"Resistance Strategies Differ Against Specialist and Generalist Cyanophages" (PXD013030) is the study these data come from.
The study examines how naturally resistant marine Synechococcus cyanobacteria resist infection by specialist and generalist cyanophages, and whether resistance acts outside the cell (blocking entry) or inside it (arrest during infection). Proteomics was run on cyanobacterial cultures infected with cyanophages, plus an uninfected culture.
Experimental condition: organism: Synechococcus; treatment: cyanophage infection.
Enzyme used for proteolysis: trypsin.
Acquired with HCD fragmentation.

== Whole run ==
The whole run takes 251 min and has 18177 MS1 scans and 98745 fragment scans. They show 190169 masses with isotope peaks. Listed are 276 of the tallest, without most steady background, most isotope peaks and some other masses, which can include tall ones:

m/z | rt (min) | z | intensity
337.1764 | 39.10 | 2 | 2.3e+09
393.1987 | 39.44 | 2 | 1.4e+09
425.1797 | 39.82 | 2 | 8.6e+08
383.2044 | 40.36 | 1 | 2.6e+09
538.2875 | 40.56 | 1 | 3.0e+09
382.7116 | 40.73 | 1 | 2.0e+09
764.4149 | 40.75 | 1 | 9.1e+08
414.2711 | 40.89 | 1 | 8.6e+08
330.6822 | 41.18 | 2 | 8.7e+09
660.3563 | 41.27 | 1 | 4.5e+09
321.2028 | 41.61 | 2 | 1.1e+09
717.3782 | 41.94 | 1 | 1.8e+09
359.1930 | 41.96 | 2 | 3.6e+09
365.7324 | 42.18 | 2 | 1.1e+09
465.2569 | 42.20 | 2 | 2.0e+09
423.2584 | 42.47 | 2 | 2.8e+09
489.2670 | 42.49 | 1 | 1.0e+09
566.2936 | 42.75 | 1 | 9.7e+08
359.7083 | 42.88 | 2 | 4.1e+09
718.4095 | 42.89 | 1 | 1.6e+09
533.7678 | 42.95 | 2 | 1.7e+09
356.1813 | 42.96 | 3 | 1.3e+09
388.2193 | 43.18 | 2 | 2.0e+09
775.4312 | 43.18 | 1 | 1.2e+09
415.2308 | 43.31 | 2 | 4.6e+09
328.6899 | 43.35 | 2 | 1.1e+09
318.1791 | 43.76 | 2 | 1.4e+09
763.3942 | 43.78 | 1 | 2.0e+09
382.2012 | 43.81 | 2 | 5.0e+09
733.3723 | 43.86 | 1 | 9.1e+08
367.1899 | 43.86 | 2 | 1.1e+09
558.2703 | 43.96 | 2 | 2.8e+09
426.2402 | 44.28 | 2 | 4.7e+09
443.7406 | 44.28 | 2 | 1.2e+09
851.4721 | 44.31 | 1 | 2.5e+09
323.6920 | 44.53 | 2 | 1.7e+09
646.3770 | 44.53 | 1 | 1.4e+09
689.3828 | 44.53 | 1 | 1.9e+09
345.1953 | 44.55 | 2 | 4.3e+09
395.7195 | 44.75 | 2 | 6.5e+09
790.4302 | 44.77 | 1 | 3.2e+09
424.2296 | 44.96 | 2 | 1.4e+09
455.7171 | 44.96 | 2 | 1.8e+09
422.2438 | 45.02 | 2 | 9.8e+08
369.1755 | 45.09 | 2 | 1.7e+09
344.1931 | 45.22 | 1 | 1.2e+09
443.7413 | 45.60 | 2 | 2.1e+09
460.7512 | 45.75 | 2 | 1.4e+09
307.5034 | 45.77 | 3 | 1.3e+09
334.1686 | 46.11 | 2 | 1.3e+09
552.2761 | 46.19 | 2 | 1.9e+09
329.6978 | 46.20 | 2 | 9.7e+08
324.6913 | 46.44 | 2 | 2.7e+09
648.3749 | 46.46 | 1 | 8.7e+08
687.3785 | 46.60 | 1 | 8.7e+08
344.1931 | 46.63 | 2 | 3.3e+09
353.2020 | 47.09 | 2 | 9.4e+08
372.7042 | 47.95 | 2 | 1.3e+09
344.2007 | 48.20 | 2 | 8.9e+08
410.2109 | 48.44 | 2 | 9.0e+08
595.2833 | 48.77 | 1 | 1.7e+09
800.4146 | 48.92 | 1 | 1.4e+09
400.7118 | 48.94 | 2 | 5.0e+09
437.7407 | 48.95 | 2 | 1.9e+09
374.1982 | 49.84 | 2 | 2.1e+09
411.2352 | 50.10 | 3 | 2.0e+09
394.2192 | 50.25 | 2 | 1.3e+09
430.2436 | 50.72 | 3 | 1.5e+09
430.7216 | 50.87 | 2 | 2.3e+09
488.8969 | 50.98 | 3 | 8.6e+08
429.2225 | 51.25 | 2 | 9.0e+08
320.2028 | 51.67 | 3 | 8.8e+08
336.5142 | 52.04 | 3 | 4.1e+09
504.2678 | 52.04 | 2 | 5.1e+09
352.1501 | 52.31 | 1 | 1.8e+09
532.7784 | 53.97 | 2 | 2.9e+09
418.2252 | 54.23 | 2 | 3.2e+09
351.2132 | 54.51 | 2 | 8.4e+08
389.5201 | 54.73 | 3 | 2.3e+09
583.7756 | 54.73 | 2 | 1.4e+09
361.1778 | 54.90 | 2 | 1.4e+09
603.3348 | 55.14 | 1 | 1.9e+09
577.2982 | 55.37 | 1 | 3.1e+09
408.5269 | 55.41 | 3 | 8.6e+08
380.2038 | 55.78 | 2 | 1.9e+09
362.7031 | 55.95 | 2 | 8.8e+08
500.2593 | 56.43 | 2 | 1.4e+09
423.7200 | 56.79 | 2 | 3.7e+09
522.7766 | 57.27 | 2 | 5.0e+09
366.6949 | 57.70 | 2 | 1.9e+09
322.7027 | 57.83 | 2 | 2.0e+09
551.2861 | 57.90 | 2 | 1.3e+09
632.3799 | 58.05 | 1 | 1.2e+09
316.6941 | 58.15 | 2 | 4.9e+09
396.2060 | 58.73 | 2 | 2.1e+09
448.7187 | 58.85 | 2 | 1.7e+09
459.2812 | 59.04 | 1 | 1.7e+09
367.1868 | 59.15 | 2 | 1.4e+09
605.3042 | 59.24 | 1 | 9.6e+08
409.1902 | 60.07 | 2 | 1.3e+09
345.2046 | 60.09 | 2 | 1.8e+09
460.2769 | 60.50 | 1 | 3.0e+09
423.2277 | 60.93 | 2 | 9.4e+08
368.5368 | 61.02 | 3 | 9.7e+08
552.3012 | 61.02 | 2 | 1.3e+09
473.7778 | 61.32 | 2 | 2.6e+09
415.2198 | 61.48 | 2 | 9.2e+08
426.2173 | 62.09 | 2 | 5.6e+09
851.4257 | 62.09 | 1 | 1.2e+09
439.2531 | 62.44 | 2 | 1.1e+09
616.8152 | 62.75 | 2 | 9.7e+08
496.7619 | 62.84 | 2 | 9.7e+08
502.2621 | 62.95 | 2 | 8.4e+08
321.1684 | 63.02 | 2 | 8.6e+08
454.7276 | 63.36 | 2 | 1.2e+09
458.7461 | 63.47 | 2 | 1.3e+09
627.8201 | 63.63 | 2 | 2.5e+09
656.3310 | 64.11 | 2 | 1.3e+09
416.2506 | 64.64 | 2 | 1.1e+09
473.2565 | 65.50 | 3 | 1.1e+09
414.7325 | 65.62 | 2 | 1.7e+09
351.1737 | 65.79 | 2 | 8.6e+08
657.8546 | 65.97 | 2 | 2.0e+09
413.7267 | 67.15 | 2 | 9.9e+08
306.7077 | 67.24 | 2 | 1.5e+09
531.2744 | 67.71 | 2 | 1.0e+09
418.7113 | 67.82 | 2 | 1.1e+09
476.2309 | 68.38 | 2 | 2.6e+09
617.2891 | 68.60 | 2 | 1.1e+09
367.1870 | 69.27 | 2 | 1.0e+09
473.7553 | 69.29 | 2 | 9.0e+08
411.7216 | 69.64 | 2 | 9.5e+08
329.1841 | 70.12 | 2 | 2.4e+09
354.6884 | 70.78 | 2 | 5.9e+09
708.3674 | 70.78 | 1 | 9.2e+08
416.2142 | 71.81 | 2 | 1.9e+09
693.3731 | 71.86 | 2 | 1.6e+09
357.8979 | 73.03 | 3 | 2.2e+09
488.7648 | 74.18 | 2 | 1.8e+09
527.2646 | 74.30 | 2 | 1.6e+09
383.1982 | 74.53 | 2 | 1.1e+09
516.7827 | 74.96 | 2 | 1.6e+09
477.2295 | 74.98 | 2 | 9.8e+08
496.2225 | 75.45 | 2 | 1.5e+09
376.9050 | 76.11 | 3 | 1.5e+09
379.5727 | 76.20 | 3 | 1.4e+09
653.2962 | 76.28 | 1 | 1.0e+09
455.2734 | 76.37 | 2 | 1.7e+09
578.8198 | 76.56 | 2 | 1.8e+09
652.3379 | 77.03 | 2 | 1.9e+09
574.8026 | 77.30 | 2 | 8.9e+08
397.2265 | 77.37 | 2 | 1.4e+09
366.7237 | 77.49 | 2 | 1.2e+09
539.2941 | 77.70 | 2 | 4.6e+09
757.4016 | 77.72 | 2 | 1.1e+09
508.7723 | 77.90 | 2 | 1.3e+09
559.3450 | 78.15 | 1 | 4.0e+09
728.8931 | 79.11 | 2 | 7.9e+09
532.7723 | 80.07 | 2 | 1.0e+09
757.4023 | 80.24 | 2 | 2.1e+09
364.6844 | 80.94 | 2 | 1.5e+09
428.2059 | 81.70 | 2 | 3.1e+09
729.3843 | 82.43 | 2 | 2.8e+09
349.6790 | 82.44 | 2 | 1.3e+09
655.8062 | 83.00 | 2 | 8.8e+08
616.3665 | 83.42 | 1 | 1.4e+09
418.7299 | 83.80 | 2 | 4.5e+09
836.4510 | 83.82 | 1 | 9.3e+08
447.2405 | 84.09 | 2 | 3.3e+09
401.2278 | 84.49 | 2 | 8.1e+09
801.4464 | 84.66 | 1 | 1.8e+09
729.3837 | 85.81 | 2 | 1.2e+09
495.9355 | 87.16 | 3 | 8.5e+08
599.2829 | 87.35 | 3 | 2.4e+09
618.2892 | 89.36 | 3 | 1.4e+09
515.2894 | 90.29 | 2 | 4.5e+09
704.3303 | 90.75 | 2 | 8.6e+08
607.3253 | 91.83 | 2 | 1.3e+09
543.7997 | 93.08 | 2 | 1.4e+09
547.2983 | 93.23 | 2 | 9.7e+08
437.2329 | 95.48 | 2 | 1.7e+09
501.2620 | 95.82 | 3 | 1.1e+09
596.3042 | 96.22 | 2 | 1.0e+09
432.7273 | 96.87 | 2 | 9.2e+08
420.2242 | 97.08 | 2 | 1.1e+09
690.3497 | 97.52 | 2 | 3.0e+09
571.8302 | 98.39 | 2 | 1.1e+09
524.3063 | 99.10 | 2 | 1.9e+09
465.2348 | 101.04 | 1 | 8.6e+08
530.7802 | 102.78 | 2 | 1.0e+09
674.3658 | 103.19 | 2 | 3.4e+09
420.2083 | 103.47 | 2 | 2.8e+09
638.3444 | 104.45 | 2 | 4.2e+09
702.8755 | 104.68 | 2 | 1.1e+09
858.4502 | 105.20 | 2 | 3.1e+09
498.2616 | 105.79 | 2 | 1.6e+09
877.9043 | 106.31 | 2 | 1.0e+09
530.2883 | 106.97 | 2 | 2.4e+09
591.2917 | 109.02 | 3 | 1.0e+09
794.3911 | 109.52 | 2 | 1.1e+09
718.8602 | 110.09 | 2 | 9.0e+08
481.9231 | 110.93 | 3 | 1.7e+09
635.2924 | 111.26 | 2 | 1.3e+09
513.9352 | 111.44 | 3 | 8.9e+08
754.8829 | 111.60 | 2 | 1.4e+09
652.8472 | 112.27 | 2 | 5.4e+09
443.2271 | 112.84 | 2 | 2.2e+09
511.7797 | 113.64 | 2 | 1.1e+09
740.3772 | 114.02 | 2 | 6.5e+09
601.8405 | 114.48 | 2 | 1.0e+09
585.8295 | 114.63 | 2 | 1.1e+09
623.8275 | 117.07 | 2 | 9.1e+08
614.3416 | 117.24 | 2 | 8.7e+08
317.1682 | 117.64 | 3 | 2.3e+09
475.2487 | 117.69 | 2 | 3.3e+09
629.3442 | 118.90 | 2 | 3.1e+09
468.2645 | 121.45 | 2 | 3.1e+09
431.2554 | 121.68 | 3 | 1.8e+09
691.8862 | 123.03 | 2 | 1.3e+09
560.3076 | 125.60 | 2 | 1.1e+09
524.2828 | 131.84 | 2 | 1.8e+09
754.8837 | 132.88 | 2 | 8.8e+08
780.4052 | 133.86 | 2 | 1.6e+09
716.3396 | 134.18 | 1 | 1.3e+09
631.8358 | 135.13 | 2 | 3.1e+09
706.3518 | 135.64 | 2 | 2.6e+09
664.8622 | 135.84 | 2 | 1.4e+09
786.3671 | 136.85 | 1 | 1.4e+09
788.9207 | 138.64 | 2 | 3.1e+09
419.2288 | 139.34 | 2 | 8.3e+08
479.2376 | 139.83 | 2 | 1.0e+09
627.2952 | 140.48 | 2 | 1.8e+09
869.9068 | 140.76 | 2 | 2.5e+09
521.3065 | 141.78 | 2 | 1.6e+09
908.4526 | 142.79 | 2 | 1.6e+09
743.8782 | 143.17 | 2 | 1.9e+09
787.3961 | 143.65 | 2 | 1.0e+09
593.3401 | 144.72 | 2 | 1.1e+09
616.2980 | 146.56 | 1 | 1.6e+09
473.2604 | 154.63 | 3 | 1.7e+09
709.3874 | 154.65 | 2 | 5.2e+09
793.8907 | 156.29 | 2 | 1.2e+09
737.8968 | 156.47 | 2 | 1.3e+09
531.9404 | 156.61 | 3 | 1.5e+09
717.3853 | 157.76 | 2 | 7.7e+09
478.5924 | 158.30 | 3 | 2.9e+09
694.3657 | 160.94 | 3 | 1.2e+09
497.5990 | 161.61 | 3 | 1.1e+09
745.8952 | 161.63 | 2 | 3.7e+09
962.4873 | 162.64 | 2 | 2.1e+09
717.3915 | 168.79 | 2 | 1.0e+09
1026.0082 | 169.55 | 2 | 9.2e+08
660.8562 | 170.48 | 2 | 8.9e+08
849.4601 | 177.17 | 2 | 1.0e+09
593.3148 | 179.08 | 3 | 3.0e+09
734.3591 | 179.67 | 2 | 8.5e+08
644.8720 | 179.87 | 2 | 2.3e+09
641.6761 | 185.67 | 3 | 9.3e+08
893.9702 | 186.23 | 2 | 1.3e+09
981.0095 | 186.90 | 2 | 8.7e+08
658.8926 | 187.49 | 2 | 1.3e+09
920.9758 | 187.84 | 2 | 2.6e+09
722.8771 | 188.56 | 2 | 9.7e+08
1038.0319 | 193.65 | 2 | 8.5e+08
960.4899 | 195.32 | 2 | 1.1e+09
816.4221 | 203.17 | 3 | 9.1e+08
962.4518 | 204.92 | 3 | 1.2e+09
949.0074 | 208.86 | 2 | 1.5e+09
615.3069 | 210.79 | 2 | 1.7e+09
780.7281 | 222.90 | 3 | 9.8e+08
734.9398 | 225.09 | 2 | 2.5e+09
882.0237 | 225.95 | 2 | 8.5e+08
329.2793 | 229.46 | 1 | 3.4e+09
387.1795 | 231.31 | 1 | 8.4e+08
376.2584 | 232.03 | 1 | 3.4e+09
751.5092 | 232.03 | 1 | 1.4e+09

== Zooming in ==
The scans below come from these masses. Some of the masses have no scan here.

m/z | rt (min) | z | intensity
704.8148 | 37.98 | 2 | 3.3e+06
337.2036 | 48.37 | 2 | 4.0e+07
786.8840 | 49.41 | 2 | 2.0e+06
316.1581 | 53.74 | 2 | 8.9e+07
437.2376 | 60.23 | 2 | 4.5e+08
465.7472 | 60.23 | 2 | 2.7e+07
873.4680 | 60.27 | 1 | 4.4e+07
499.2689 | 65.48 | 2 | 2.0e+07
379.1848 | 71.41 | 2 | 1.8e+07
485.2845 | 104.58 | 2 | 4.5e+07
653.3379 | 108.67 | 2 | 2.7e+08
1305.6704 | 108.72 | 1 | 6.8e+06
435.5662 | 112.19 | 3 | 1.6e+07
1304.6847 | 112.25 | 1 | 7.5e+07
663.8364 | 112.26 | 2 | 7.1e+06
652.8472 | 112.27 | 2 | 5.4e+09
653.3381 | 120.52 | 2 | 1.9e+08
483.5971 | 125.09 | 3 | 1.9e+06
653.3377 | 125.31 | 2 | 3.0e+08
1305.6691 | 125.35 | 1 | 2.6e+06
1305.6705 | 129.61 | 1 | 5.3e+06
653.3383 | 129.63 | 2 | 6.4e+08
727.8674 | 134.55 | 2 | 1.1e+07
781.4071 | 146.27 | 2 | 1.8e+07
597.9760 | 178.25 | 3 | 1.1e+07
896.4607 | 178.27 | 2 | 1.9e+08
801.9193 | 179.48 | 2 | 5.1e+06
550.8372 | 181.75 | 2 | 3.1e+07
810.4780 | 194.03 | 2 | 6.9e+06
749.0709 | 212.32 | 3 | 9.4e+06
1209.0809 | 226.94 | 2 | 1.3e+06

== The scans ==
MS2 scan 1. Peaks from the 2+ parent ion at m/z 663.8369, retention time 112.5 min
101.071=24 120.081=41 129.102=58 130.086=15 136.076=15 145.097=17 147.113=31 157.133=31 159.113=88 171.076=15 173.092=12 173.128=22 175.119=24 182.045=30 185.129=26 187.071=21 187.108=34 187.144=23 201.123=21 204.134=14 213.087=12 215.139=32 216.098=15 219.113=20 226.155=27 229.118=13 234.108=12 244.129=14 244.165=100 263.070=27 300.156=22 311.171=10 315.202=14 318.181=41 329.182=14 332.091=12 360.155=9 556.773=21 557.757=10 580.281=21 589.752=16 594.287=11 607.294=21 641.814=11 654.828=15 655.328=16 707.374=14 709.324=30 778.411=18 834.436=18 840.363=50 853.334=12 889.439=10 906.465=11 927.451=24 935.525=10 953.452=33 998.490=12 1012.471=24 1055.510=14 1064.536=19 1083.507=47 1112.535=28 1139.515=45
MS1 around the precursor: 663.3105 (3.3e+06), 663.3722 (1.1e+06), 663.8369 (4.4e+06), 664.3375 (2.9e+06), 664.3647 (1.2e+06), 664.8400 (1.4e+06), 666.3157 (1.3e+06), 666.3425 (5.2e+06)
Annotation:
244.165 → y2
129.102 → y1-H2O
1083.507 → b10
120.081 → F immonium
215.139 → b2
147.113 → y1
1112.535 → y10
226.155 → y2-H2O
1012.471 → b9
927.451 → y8
187.144 → a2
607.294 → y11 2+
556.773 → y10 2+
655.328 → p-NH3 2+
130.086 → y1-NH3
654.828 → p-H2O 2+
1055.510 → a10
315.202 → y3
329.182 → b3
998.490 → y9
311.171 → b3-H2O
Proposed sequence: LTNASFINEAPK with a sodium ion in place of a proton (+21.982 Da); the site is not settled [fairly high]

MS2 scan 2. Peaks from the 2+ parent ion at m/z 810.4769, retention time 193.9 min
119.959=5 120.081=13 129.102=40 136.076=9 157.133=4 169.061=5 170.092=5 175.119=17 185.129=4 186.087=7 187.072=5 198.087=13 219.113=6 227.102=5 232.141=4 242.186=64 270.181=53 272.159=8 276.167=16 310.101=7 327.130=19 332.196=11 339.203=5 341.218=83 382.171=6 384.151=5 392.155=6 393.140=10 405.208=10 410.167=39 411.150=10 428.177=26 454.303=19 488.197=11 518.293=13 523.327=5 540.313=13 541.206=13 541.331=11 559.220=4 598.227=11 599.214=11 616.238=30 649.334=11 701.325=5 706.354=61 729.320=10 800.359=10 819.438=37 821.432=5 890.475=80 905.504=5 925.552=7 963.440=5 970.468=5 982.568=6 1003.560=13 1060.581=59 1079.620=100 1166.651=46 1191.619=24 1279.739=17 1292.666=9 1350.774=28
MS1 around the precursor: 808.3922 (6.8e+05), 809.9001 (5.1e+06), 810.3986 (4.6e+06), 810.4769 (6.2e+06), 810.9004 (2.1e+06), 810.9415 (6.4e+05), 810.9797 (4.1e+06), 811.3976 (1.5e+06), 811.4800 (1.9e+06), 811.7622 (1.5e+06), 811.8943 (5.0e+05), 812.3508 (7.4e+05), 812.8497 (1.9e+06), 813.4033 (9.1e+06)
Annotation:
1079.620 → y10
341.218 → b3
242.186 → a2
270.181 → b2
1166.651 → y11
129.102 → a1
1350.774 → y13
454.303 → b4
175.119 → y1
1279.739 → y12
540.313 → y10 2+
541.331 → b5
272.159 → internal ALS
925.552 → y8
982.568 → y9
523.327 → b5-H2O
339.203 → internal GPLA
157.133 → internal LA-CO
185.129 → internal LA
Proposed sequence: (+57.02)-VLALSPGPLALQLDR [low]

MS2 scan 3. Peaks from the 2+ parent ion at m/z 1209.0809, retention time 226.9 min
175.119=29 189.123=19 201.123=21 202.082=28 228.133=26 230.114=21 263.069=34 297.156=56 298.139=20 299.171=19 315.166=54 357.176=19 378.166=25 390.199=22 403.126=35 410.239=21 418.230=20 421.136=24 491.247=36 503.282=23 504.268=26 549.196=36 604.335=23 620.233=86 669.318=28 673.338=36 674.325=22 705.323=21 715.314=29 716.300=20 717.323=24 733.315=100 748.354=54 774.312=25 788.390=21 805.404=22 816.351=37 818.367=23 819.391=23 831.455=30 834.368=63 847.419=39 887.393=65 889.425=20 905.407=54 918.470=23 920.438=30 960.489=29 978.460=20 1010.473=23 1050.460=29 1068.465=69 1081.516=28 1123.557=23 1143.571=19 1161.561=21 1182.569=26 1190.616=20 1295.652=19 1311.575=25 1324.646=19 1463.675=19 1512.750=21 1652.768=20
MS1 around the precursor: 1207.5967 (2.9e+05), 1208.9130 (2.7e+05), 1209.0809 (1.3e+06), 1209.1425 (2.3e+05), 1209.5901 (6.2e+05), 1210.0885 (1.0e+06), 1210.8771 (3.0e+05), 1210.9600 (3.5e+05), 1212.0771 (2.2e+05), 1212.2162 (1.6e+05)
Annotation:
733.315 → b7
620.233 → b6
1068.465 → b10
887.393 → b9-H2O
834.368 → b8
297.156 → internal INS-H2O
905.407 → b9
315.166 → internal INS
816.351 → b8-H2O
549.196 → b5
491.247 → internal LDYV
403.126 → b4-H2O
263.069 → b2
715.314 → b7-H2O
1050.460 → b10-H2O
202.082 → internal NS
669.318 → b7-CH4SO
228.133 → internal IN
1311.575 → b12
378.166 → internal DYV
421.136 → b4
503.282 → y5
390.199 → y4
201.123 → internal SL
1512.750 → y13
705.323 → a7
1652.768 → b15
716.300 → b7-NH3
357.176 → internal NT(+27.99)L
189.123 → y2
Proposed sequence: DM(+15.99)SAQALTAYNT(+27.99)LLDYVINSLG [medium]

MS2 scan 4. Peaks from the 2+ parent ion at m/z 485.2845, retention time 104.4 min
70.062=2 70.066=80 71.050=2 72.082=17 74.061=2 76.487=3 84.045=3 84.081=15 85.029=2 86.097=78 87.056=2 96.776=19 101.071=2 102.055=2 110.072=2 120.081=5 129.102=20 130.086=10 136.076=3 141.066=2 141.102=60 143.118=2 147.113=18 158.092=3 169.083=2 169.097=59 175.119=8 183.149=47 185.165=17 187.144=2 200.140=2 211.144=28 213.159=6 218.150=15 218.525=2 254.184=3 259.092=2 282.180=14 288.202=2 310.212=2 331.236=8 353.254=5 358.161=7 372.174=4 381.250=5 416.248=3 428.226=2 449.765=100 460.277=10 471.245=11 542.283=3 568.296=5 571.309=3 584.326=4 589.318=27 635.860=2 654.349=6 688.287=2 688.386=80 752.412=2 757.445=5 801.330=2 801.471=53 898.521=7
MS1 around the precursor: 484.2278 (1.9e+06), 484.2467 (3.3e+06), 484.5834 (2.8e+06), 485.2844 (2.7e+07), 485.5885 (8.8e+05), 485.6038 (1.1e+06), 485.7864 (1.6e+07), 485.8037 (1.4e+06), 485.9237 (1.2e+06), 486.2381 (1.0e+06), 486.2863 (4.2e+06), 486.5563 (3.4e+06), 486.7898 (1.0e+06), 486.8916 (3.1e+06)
Annotation:
449.765 → y8 2+
688.386 → y6
70.066 → P immonium
86.097 → L/I immonium
141.102 → a2
169.097 → b2
801.471 → y7
183.149 → internal PI-CO
211.144 → internal PI
589.318 → y5
129.102 → y1-H2O
147.113 → y1
72.082 → V immonium
185.165 → internal IV-CO
218.150 → y2
84.081 → K-NH3 immonium
282.180 → b3
471.245 → internal IVEE
130.086 → y1-NH3
460.277 → y4
331.236 → y3
358.161 → internal VEE
898.521 → y8
213.159 → internal IV
568.296 → internal PIVEE
381.250 → b4
353.254 → a4
372.174 → internal EEI
84.045 → E-H2O immonium
254.184 → a3
571.309 → y5-H2O
200.140 → y2-H2O
752.412 → b7
259.092 → internal EE
310.212 → internal PIV
102.055 → E immonium
Proposed sequence: APIVEEIAK [high]

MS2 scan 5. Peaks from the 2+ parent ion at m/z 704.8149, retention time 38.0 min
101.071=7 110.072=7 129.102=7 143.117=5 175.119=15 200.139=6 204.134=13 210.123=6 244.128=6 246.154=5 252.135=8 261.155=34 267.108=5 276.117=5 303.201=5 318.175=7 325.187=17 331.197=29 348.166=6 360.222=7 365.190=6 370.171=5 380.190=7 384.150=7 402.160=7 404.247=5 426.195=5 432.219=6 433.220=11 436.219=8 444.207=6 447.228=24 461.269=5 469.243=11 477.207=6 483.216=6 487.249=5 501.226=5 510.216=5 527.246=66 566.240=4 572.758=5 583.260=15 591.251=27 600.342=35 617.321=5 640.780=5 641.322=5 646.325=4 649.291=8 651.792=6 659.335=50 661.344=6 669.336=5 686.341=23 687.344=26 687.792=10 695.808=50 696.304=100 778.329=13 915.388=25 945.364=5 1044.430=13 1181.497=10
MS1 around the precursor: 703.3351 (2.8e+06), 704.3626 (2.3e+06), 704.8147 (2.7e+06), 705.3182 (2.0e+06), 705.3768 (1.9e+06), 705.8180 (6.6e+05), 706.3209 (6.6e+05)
Annotation:
696.304 → p-NH3 2+
695.808 → p-H2O 2+
591.251 → y10 2+
915.388 → y8
447.228 → y4
175.119 → y1
778.329 → y7
1044.430 → y9
1181.497 → y10
649.291 → y6
110.072 → H immonium
101.071 → a1
477.207 → b4-NH3
348.166 → b3-NH3
365.190 → b3
210.123 → b2-H2O
200.139 → a2
945.364 → b8-NH3
640.780 → y11 2+
Proposed sequence: QVHEHESDNGTR [high]

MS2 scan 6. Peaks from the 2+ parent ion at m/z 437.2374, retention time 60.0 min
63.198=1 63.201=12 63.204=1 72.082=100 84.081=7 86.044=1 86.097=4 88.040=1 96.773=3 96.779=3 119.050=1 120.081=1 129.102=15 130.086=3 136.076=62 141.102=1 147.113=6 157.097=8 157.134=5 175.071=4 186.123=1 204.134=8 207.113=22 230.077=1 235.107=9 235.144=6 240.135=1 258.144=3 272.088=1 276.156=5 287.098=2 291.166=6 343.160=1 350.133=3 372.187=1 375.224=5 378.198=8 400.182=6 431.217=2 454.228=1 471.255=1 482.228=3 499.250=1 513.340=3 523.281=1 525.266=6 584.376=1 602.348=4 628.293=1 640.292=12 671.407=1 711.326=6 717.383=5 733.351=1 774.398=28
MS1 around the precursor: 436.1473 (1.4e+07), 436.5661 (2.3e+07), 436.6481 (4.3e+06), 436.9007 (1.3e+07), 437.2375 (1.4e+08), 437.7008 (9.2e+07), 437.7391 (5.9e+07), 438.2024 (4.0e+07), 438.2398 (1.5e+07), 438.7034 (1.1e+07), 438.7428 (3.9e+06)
Annotation:
72.082 → V immonium
774.398 → y7
129.102 → a2
157.097 → b2
84.081 → K-NH3 immonium
147.113 → y1
400.182 → internal GDNL
276.156 → y2
375.224 → y3
717.383 → y6
602.348 → y5
86.097 → L/I immonium
258.144 → y2-H2O
130.086 → y1-NH3
482.228 → b5-NH3
287.098 → internal GDN
343.160 → internal DNL
230.077 → internal DN
471.255 → a5
499.250 → b5
88.040 → D immonium
Proposed sequence: VGDNLVEK [high]

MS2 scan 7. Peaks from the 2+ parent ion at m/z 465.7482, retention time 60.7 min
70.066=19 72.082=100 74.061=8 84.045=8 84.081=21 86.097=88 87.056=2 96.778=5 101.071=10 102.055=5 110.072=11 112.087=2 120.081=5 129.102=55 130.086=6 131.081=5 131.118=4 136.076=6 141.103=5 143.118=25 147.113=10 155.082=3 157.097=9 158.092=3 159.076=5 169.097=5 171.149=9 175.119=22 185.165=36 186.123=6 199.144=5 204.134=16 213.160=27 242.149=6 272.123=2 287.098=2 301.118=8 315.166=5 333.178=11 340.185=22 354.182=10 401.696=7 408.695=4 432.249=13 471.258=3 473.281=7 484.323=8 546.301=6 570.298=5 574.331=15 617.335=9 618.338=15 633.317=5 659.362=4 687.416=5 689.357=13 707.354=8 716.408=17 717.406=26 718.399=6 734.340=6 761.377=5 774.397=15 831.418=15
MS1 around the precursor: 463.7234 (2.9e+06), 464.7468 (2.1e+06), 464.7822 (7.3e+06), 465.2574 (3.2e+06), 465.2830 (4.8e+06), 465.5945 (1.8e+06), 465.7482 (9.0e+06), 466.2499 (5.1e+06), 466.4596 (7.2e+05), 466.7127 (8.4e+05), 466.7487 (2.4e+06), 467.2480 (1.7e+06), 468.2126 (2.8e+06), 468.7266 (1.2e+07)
Against scan 6, the neutral mass is about 57.02 Da heavier. Shared peaks include scan 6's b2 and y1. Moved by the same mass: scan 6's y2 to 333.178, y3 to 432.249, y5 to 659.362, y6 to 774.397, y7 to 831.418.
Annotation:
72.082 → V immonium
86.097 → L/I immonium
129.102 → a2
185.165 → internal LV-CO
213.160 → internal LV
84.081 → K-NH3 immonium
774.397 → y6
831.418 → y7
432.249 → y3
333.178 → y2
147.113 → y1
157.097 → b2
130.086 → y1-NH3
315.166 → y2-H2O
659.362 → y5
87.056 → N immonium
272.123 → b3
287.098 → internal GDN
Proposed sequence: VGDNLVE(+57.02)K [medium]

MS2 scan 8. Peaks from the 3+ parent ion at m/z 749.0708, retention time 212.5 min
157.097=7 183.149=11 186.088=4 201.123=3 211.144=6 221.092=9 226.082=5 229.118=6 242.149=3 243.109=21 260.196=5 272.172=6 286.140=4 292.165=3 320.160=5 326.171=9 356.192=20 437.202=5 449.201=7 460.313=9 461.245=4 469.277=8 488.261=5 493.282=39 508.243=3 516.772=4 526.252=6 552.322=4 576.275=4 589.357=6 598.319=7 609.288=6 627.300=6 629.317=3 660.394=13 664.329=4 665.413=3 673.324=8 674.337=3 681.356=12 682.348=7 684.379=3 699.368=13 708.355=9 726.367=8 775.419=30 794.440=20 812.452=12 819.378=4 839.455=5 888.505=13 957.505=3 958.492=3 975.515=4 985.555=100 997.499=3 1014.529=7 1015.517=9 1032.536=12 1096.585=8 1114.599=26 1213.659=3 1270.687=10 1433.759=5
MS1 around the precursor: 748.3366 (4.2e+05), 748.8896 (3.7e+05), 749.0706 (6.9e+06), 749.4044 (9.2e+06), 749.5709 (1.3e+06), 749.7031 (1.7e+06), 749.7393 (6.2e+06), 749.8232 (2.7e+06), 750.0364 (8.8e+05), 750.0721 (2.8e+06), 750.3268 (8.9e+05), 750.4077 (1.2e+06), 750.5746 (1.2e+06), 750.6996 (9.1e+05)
Annotation:
985.555 → y9
493.282 → y9 2+
775.419 → y7
1114.599 → y10
243.109 → b2
356.192 → b3
794.440 → b7-H2O
888.505 → y8
699.368 → b6
660.394 → y6
1032.536 → b9
681.356 → b6-H2O
812.452 → b7
183.149 → internal PL-CO
1270.687 → y12
326.171 → internal VEP
460.313 → y4
1015.517 → b9-NH3
221.092 → internal YG
469.277 → b4
1096.585 → y10-H2O
1014.529 → b9-H2O
598.319 → b5
157.097 → internal GV
449.201 → internal YGVE
526.252 → internal PLDAE
627.300 → internal PLDAET
589.357 → y5
229.118 → internal VE
211.144 → internal PL
226.082 → b2-NH3
260.196 → y2
1433.759 → y13
320.160 → internal YGV
286.140 → internal GVE
975.515 → b8
1213.659 → y11
201.123 → internal TV
957.505 → b8-H2O
958.492 → b8-NH3
242.149 → internal QL
Proposed sequence: NQLLETIYGVEPLDAETVIK [high]

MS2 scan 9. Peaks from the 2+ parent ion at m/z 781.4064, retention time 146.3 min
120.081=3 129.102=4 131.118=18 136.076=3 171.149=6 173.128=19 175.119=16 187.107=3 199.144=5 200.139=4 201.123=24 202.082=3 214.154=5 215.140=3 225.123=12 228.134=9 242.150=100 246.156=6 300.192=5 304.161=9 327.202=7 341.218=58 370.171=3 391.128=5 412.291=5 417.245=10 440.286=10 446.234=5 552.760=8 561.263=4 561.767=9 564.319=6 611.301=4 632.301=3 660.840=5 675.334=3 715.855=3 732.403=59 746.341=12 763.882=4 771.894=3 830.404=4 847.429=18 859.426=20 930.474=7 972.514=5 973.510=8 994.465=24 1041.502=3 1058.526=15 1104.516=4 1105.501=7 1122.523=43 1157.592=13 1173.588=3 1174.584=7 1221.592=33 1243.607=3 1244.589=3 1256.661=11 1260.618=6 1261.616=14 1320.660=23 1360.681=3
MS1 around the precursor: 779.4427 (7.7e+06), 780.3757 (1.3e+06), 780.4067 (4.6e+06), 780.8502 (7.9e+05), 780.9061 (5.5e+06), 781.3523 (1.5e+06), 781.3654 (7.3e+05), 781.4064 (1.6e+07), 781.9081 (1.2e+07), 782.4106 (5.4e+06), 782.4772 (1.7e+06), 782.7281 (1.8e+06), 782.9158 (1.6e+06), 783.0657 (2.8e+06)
Annotation:
242.150 → b2
732.403 → y6
341.218 → b3
1122.523 → y9
1221.592 → y10
994.465 → y8
1320.660 → y11
847.429 → y7
175.119 → y1
1058.526 → y9-CH4SO
1157.592 → y10-CH4SO
225.123 → b2-NH3
1256.661 → y11-CH4SO
417.245 → y3
440.286 → b4
228.134 → internal QV
561.767 → y9 2+
304.161 → y2
552.760 → y9-H2O 2+
1105.501 → y9-NH3
327.202 → internal QVV
171.149 → internal VV-CO
564.319 → y4
412.291 → a4
660.840 → y11 2+
214.154 → a2
391.128 → internal QM(+15.99)D
199.144 → internal VV
611.301 → y10 2+
1104.516 → y9-H2O
830.404 → b7
200.139 → internal QV-CO
120.081 → F immonium
715.855 → y12-H2O 2+
Proposed sequence: LQVVQM(+15.99)DPAFLER [high]

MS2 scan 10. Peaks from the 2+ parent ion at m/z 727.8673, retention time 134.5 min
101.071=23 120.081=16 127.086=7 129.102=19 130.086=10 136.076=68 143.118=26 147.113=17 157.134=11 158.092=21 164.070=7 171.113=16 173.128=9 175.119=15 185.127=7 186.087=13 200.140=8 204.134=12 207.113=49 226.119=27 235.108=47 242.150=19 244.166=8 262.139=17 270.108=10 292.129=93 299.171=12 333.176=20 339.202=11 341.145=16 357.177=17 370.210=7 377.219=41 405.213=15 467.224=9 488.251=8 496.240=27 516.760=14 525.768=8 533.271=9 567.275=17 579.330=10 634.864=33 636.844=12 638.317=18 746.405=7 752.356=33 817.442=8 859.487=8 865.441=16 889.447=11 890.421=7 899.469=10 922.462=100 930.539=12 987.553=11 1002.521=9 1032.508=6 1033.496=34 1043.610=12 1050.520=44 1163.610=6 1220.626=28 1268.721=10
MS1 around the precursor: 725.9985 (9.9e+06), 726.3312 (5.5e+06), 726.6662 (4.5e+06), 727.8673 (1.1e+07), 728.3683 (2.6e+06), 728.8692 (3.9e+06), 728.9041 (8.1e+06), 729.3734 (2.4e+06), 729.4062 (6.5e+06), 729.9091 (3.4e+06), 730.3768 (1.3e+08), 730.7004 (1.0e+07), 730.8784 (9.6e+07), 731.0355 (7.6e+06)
Annotation:
922.462 → y9
292.129 → b3
136.076 → Y immonium
207.113 → a2
235.108 → b2
1050.520 → y10
377.219 → a4
1033.496 → y10-NH3
752.356 → y7
1220.626 → y12
496.240 → y4
143.118 → internal GL-CO
101.071 → Q immonium
158.092 → internal QG-CO
333.176 → y3
129.102 → y1-H2O
242.150 → internal LQ
638.317 → y6
567.275 → y5
147.113 → y1
262.139 → y2
865.441 → y8
171.113 → internal GL
405.213 → b4
516.760 → y10-H2O 2+
186.087 → internal QG
299.171 → internal GLQ
130.086 → y1-NH3
533.271 → b5
525.768 → y10 2+
370.210 → internal AGLQ
1032.508 → y10-H2O
1163.610 → y11
Proposed sequence: YAGLQGLNAAYADK [high]

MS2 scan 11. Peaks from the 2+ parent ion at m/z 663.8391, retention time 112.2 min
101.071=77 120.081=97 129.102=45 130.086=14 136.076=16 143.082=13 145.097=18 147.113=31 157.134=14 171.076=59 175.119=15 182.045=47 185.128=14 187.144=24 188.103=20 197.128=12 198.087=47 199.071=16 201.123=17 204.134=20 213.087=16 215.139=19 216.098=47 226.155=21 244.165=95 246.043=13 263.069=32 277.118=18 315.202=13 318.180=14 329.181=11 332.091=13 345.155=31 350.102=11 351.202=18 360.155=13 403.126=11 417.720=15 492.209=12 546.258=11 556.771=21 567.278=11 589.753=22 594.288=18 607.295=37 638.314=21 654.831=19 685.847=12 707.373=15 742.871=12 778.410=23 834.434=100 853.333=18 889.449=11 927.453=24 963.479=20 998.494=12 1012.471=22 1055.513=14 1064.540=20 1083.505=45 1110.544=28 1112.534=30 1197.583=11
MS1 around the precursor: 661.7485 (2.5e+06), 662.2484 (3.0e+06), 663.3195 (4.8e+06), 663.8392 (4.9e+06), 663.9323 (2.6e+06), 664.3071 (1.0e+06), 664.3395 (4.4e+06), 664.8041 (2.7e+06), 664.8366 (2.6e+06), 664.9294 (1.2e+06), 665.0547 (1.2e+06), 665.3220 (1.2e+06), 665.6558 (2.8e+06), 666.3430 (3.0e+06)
The same precursor as scan 1 and at about the same time. Shared peaks include scan 1's y1, y2, y3, y8, y9, y10, y10 2+ and y11 2+.
Annotation:
120.081 → F immonium
244.165 → y2
129.102 → y1-H2O
1083.505 → b10
607.295 → y11 2+
147.113 → y1
1112.534 → y10
927.453 → y8
187.144 → a2
1012.471 → b9
556.771 → y10 2+
226.155 → y2-H2O
215.139 → b2
654.831 → p-H2O 2+
1055.513 → a10
130.086 → y1-NH3
315.202 → y3
998.494 → y9
197.128 → b2-H2O
329.181 → b3
Proposed sequence: LTNASFINEAPK, carrying a sodium ion in place of a proton (+21.982 Da) at an undetermined site [fairly high]

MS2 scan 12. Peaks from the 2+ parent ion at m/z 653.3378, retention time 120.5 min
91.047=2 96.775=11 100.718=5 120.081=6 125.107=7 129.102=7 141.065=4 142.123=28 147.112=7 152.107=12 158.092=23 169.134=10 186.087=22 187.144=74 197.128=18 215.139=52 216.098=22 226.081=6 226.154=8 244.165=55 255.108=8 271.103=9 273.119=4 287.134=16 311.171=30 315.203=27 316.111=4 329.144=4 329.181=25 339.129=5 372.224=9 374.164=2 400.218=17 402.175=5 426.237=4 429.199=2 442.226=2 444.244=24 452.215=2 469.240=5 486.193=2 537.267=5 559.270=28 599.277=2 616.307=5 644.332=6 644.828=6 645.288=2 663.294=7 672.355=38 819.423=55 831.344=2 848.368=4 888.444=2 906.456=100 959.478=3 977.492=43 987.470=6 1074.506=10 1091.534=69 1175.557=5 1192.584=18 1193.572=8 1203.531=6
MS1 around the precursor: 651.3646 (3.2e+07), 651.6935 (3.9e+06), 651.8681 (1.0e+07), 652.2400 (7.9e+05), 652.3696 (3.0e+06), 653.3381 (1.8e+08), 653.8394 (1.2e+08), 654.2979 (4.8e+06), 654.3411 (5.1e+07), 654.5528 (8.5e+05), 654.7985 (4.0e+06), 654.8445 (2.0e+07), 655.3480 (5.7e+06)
Relative to scan 1, the neutral mass is about 21.00 Da lighter. The peaks in common include that scan's b2, b3, y1, y2 and y3. Shifted by that mass: that scan's y8 to 906.456, y9 to 977.492, y10 to 1091.534.
Annotation:
906.456 → y8
187.144 → a2
1091.534 → y10
244.165 → y2
819.423 → y7
215.139 → b2
977.492 → y9
672.355 → y6
311.171 → b3-H2O
559.270 → y5
315.203 → y3
329.181 → b3
444.244 → y4
158.092 → internal NA-CO
186.087 → internal NA
216.098 → internal TN
1192.584 → y11
197.128 → b2-H2O
400.218 → b4
287.134 → internal TNA
1074.506 → y10-NH3
372.224 → a4
226.154 → y2-H2O
255.108 → internal NAS-H2O
147.112 → y1
129.102 → y1-H2O
644.828 → p-NH3 2+
644.332 → p-H2O 2+
120.081 → F immonium
469.240 → b5-H2O
616.307 → b6-H2O
537.267 → y10-H2O 2+
1175.557 → y11-NH3
273.119 → internal NAS
316.111 → internal N(+0.98)EA
426.237 → y4-H2O
959.478 → y9-H2O
429.199 → internal IN(+0.98)EA
888.444 → y8-H2O
374.164 → internal TNAS
Proposed sequence: LTNASFIN(+0.98)EAPK [high]

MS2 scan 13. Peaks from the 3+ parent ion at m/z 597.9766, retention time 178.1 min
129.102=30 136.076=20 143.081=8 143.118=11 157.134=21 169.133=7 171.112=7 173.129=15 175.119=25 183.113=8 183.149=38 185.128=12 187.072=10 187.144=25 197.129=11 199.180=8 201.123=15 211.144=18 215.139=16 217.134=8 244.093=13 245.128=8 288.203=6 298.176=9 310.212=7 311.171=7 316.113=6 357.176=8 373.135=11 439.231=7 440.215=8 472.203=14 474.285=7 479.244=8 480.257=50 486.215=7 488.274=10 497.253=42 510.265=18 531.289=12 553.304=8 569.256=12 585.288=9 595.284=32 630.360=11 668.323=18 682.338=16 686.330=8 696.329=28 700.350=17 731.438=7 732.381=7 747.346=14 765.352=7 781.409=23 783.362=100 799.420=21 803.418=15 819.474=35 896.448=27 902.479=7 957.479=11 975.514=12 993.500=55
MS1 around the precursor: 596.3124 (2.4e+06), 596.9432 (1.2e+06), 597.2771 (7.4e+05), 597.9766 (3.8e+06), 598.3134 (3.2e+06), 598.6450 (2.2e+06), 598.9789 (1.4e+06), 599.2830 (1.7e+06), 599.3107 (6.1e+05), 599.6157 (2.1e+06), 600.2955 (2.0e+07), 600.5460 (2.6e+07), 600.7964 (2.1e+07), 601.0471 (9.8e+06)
Annotation:
783.362 → y7
993.500 → y9
480.257 → y4
497.253 → y9 2+
183.149 → internal PL-CO
595.284 → y5
696.329 → y6
896.448 → y8
175.119 → y1
187.144 → a2
781.409 → b8-H2O
799.420 → b8
211.144 → internal PL
700.350 → b7
215.139 → b2
682.338 → b7-H2O
201.123 → internal LS
173.129 → internal LS-CO
244.093 → internal GGE
373.135 → internal GGEE
197.129 → b2-H2O
143.118 → internal IG-CO
187.072 → internal GE
298.176 → internal PLS
357.176 → internal IGGE
183.113 → internal LS-H2O
440.215 → y8-NH3 2+
310.212 → b3-H2O
765.352 → y7-H2O
171.112 → internal IG
316.113 → internal GEE
Proposed sequence: LTIGGEEVPLSTDGTFR [high]

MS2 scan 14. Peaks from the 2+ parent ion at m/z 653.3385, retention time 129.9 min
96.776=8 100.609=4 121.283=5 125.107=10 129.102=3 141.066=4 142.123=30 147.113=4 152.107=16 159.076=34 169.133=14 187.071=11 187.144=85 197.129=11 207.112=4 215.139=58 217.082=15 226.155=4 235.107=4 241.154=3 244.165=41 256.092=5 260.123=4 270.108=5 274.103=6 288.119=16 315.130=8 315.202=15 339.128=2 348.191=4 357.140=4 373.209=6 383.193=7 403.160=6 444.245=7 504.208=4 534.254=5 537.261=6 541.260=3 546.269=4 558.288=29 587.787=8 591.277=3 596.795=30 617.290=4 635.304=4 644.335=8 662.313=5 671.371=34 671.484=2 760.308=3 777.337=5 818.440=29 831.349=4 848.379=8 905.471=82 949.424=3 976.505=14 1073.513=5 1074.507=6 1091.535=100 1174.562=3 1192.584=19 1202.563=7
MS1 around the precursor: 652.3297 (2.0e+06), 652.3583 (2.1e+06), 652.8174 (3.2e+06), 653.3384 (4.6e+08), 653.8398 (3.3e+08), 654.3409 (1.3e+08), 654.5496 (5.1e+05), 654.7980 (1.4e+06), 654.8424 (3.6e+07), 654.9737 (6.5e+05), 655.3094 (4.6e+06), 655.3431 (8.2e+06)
Same precursor as scan 12, but 9 min later. A modification may sit on another residue here, which would move the fragments between the two sites. Shared peaks include scan 12's b2, y1, y2, y3, y4, y10 and y11.
Annotation:
1091.535 → y10
187.144 → a2
905.471 → y8
215.139 → b2
244.165 → y2
159.076 → internal AS
671.371 → y6
596.795 → y11 2+
558.288 → y5
818.440 → y7
1192.584 → y11
288.119 → internal TN(+0.98)A
315.202 → y3
217.082 → internal TN(+0.98)
976.505 → y9
187.071 → internal N(+0.98)A
197.129 → b2-H2O
315.130 → internal NEA
644.335 → p-H2O 2+
587.787 → y11-H2O 2+
444.245 → y4
383.193 → b4-H2O
1074.507 → y10-NH3
537.261 → y10-H2O 2+
274.103 → internal N(+0.98)AS
256.092 → internal N(+0.98)AS-H2O
270.108 → internal TN(+0.98)A-H2O
207.112 → internal SF-CO
147.113 → y1
226.155 → y2-H2O
546.269 → y10 2+
617.290 → b6-H2O
635.304 → b6
141.066 → internal AS-H2O
348.191 → internal SFI
235.107 → internal SF
129.102 → y1-H2O
1174.562 → y11-H2O
541.260 → y5-NH3
Proposed sequence: LTN(+0.98)ASFINEAPK [high]

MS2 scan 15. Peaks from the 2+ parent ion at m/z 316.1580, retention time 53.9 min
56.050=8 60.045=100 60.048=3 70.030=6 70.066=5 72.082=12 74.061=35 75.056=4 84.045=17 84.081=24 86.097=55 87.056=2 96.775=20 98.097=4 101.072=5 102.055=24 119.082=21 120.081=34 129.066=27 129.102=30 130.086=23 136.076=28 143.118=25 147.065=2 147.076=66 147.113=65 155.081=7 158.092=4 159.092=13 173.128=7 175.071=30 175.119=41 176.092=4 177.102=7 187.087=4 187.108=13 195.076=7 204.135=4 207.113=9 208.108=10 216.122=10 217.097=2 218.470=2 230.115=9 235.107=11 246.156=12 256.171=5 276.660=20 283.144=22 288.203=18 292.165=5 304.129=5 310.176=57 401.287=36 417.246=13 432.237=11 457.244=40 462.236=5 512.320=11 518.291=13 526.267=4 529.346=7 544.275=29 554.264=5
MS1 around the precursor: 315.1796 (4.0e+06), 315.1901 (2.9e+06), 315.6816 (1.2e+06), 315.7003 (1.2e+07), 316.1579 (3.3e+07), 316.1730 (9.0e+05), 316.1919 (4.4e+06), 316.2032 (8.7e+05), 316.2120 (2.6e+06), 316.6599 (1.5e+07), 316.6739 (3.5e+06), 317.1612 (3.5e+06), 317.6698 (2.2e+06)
Annotation: none
Proposed sequence: unidentified

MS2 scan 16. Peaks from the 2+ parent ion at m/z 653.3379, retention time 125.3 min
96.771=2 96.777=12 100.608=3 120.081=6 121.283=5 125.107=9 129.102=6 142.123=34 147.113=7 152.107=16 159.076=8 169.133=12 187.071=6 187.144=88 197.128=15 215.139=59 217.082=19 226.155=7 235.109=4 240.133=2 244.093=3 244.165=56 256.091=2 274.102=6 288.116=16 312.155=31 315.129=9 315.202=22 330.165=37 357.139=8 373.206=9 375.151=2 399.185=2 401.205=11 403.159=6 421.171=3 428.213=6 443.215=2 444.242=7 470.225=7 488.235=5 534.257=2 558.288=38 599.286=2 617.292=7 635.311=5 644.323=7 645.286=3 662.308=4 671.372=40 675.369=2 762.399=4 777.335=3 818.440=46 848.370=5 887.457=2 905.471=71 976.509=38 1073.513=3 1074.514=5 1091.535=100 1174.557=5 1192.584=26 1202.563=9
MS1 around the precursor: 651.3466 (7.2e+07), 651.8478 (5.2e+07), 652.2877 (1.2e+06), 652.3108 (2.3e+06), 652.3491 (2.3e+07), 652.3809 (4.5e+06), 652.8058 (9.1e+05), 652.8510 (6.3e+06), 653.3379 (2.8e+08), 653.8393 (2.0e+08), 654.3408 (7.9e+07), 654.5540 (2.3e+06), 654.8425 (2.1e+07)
The same precursor as scan 12, but 5 min later. A modification may sit on another residue here, which would move the fragments between the two sites. The peaks in common include that scan's b2, y1, y2, y3, y4, y10 and y11.
Annotation:
1091.535 → y10
187.144 → a2
905.471 → y8
215.139 → b2
244.165 → y2
818.440 → y7
671.372 → y6
976.509 → y9
558.288 → y5
330.165 → b3
312.155 → b3-H2O
1192.584 → y11
315.202 → y3
217.082 → internal TN(+0.98)
288.116 → internal TN(+0.98)A
197.128 → b2-H2O
401.205 → b4
315.129 → internal NEA
373.206 → a4
159.076 → internal AS
617.292 → b6-H2O
226.155 → y2-H2O
444.242 → y4
470.225 → b5-H2O
147.113 → y1
187.071 → internal N(+0.98)A
120.081 → F immonium
129.102 → y1-H2O
274.102 → internal N(+0.98)AS
428.213 → internal INEA
488.235 → b5
1074.514 → y10-NH3
235.109 → internal SF
244.093 → internal NE
421.171 → internal N(+0.98)ASF
887.457 → y8-H2O
375.151 → internal TN(+0.98)AS
256.091 → internal N(+0.98)AS-H2O
Proposed sequence: LTN(+0.98)ASFINEAPK [high]

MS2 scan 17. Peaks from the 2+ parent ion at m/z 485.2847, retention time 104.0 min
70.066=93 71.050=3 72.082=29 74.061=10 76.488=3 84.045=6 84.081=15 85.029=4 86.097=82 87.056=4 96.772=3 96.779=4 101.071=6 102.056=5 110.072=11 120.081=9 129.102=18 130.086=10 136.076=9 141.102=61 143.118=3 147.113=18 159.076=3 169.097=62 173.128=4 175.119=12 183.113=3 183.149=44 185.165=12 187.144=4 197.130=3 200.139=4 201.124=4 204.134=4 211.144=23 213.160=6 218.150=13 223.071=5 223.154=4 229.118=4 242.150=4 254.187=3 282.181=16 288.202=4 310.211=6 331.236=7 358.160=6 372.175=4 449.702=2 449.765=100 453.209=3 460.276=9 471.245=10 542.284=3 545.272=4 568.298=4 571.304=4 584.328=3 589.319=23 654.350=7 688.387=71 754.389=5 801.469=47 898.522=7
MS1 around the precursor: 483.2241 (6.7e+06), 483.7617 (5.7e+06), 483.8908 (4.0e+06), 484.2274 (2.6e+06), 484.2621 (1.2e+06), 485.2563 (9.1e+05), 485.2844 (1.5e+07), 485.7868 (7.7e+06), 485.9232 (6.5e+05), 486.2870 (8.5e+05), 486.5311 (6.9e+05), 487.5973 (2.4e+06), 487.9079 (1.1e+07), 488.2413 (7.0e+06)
Same precursor as scan 4 and at about the same time. The peaks in common include that scan's y2, y3, y4, y5, y6, y7, y8 and y8 2+.
Annotation:
449.765 → y8 2+
70.066 → P immonium
86.097 → L/I immonium
688.387 → y6
169.097 → b2
141.102 → a2
801.469 → y7
183.149 → internal PI-CO
72.082 → V immonium
211.144 → internal PI
589.319 → y5
129.102 → y1-H2O
147.113 → y1
282.181 → b3
84.081 → K-NH3 immonium
218.150 → y2
185.165 → internal IV-CO
471.245 → internal IVEE
130.086 → y1-NH3
460.276 → y4
898.522 → y8
331.236 → y3
358.160 → internal VEE
84.045 → E-H2O immonium
310.211 → internal PIV
213.160 → internal IV
102.056 → E immonium
229.118 → internal VE
200.139 → y2-H2O
201.124 → y2-NH3
571.304 → y5-H2O
372.175 → internal EEI
568.298 → internal PIVEE
254.187 → a3
Proposed sequence: APIVEEIAK [high]

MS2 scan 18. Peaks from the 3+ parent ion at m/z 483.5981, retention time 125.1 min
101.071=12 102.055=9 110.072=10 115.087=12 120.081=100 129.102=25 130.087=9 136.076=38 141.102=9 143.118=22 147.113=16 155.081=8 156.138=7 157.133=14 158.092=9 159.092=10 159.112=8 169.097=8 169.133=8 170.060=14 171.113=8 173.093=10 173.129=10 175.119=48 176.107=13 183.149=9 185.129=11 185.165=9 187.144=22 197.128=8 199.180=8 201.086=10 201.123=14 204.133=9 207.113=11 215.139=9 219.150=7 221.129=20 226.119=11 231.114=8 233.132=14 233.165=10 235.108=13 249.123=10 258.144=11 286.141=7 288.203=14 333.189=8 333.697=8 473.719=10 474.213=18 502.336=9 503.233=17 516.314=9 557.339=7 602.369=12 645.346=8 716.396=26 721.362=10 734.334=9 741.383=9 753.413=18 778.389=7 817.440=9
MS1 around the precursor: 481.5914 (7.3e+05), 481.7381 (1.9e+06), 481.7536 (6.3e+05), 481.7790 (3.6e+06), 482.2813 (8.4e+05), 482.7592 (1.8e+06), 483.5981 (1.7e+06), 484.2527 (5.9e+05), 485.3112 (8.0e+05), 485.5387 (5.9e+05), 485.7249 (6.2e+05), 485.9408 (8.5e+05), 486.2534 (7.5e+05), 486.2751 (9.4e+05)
Annotation: none
Proposed sequence: unidentified

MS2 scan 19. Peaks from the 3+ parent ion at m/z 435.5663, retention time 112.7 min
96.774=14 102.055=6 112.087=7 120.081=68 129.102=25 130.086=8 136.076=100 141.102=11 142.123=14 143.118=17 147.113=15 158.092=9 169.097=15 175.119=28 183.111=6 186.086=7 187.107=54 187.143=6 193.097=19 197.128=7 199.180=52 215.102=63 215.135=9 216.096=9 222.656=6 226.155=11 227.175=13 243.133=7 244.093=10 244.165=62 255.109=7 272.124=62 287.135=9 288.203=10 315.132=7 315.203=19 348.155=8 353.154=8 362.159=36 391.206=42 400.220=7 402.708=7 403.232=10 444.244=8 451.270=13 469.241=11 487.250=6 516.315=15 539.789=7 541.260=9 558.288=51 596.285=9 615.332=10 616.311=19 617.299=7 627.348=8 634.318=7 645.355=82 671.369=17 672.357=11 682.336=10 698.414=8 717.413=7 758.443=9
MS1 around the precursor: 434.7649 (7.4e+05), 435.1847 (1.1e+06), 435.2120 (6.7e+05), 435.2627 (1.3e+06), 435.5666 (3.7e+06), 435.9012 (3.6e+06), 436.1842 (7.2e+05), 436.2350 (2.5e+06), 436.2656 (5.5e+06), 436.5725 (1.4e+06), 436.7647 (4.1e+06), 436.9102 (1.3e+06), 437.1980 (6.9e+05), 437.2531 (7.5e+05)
Compared with scan 12, this peptide measures about 0.98 Da lighter. Recurring here: that scan's b4, y1, y2, y3 and y4. Moved by the same mass: scan 12's y5 to 558.288, y6 to 671.369.
Annotation:
120.081 → F immonium
244.165 → y2
558.288 → y5
129.102 → y1-H2O
616.311 → b6-H2O
315.203 → y3
671.369 → y6
147.113 → y1
226.155 → y2-H2O
469.241 → b5-H2O
541.260 → y5-NH3
287.135 → internal TNA
444.244 → y4
130.086 → y1-NH3
197.128 → b2-H2O
400.220 → b4
315.132 → internal NEA
634.318 → b6
187.143 → a2
102.055 → E immonium
487.250 → b5
Proposed sequence: LTNASFINEAPK [high]

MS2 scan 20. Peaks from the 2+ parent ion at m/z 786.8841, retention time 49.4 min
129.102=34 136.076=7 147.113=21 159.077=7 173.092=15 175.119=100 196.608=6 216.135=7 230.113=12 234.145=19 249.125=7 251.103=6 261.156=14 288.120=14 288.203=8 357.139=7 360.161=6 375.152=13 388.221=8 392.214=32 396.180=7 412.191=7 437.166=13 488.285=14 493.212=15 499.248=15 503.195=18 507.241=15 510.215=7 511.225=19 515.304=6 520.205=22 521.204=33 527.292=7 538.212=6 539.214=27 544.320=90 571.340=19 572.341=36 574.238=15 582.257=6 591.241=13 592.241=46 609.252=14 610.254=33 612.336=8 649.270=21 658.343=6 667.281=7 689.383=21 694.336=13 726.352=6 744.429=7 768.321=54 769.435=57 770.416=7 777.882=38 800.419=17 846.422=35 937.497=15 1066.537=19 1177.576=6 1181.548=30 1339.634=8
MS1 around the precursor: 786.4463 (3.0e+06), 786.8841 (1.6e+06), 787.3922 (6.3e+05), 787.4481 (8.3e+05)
Annotation: none
Proposed sequence: unidentified

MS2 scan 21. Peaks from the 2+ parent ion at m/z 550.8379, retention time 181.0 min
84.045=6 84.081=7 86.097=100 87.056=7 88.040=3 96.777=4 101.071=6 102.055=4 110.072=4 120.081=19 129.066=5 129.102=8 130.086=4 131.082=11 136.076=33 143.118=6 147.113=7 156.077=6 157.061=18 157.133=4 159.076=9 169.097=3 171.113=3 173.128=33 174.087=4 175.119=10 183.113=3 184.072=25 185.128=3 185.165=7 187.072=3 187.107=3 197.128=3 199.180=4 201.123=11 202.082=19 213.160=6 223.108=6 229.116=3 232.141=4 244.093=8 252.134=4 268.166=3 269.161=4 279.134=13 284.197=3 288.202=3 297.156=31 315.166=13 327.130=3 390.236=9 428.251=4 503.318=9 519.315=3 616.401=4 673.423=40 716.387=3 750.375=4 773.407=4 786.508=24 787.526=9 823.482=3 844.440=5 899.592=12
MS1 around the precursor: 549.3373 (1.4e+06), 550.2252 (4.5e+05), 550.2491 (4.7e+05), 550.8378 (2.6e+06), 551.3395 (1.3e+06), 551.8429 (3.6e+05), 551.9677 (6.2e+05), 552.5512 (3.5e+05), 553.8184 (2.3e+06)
Annotation:
86.097 → L/I immonium
673.423 → y7
173.128 → internal SL-CO
297.156 → b3-H2O
184.072 → b2-H2O
786.508 → y8
202.082 → b2
315.166 → b3
899.592 → y9
201.123 → internal SL
503.318 → y5
390.236 → y4
129.102 → y1-H2O
87.056 → a1
147.113 → y1
84.081 → K-NH3 immonium
143.118 → internal LG-CO
130.086 → y1-NH3
428.251 → b4
616.401 → y6
174.087 → a2
171.113 → internal LG
284.197 → internal LLG
183.113 → internal SL-H2O
187.107 → internal SV
169.097 → internal SV-H2O
Proposed sequence: (+57.02)-GSLLGIIGSVK [medium]

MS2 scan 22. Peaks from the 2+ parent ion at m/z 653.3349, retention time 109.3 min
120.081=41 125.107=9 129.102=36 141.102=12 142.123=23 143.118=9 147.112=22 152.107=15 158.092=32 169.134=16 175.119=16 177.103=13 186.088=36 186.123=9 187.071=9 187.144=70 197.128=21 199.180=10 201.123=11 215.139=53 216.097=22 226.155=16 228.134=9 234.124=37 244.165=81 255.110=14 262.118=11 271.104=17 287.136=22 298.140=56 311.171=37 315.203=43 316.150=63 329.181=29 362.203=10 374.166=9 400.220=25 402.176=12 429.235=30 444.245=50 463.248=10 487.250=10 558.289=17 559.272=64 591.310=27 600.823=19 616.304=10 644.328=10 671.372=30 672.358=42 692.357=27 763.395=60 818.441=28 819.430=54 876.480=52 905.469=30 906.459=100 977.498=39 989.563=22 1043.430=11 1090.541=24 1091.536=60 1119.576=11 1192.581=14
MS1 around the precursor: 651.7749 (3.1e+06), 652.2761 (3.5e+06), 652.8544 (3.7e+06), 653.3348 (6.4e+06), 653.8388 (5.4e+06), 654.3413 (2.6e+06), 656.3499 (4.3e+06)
The same precursor as scan 12, but 11 min earlier. Recurring here: that scan's y4, y5, y6, y7, y8, y9, y10 and y11.
Annotation:
906.459 → y8
244.165 → y2
187.144 → a2
559.272 → y5
1091.536 → y10
298.140 → internal EAP
819.430 → y7
215.139 → b2
444.245 → y4
315.203 → y3
672.358 → y6
120.081 → F immonium
977.498 → y9
311.171 → b3-H2O
186.088 → internal NA
129.102 → y1-H2O
158.092 → internal NA-CO
329.181 → b3
400.220 → b4
287.136 → internal TNA
216.097 → internal TN
147.112 → y1
197.128 → b2-H2O
226.155 → y2-H2O
1192.581 → y11
616.304 → b6-H2O
487.250 → b5
644.328 → p-H2O 2+
374.166 → internal TNAS
Proposed sequence: LTNASFIN(+0.98)EAPK [high]

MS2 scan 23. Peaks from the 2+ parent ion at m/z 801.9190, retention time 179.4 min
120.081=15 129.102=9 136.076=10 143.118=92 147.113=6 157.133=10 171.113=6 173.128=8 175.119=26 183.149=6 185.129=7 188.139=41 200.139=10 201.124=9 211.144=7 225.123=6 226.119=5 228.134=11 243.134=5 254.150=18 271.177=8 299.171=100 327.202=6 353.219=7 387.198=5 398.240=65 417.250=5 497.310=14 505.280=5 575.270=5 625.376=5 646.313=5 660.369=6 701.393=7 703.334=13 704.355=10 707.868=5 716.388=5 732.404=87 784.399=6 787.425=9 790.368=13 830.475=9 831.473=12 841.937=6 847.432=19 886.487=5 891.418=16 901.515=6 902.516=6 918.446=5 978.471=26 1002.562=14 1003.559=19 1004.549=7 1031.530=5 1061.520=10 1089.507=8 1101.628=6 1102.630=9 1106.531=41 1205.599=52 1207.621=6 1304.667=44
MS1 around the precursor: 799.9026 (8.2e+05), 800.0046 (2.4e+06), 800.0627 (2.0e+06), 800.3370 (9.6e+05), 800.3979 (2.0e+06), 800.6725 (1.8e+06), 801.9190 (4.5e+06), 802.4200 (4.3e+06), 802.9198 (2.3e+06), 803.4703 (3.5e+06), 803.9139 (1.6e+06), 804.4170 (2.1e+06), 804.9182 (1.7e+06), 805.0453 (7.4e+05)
Compared with scan 9, the neutral mass is about 41.03 Da heavier. Shared peaks include scan 9's y1, y3, y6 and y7.
Annotation:
299.171 → b2
143.118 → a1
732.404 → y6
398.240 → b3
1205.599 → y10
1304.667 → y11
1106.531 → y9
978.471 → y8
175.119 → y1
847.432 → y7
120.081 → F immonium
497.310 → b4
228.134 → internal QV
200.139 → internal QV-CO
1089.507 → y9-NH3
271.177 → a2
225.123 → internal LE-H2O
171.113 → b1
327.202 → internal QVV
243.134 → internal LE
417.250 → y3
707.868 → y12-H2O 2+
Proposed sequence: (+57.02)-LQVVQMDPAFLER [fairly high]

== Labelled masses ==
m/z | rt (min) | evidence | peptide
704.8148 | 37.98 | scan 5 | QVHEHESDNGTR
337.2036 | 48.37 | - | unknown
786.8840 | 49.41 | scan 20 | unknown
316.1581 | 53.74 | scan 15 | unknown
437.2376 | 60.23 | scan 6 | VGDNLVEK
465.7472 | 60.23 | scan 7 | VGDNLVE(+57.02)K (uncertain)
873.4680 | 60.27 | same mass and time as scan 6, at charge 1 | VGDNLVEK
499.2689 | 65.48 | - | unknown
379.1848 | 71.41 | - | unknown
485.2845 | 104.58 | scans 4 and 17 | APIVEEIAK
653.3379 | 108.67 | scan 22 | LTNASFIN(+0.98)EAPK
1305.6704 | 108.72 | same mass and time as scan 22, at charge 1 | LTNASFIN(+0.98)EAPK
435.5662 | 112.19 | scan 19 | LTNASFINEAPK
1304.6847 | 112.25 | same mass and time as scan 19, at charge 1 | LTNASFINEAPK
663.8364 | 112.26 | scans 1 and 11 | LTNASFINEAPK and a sodium ion in place of a proton (+21.982 Da), position not fixed by the fragments
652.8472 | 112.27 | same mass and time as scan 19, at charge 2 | LTNASFINEAPK
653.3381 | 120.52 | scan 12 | LTNASFIN(+0.98)EAPK
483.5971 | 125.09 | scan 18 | unknown
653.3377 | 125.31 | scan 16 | LTN(+0.98)ASFINEAPK
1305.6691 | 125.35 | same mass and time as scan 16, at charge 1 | LTN(+0.98)ASFINEAPK
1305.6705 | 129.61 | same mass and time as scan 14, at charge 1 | LTN(+0.98)ASFINEAPK
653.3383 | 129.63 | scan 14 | LTN(+0.98)ASFINEAPK
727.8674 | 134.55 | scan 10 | YAGLQGLNAAYADK
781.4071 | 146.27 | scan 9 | LQVVQM(+15.99)DPAFLER
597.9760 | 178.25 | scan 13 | LTIGGEEVPLSTDGTFR
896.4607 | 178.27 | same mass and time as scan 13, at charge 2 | LTIGGEEVPLSTDGTFR
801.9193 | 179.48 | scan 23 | (+57.02)-LQVVQMDPAFLER
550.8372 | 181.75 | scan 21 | (+57.02)-GSLLGIIGSVK (uncertain)
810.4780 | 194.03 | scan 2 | (+57.02)-VLALSPGPLALQLDR (uncertain)
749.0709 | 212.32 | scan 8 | NQLLETIYGVEPLDAETVIK
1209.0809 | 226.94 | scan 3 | DM(+15.99)SAQALTAYNT(+27.99)LLDYVINSLG (uncertain)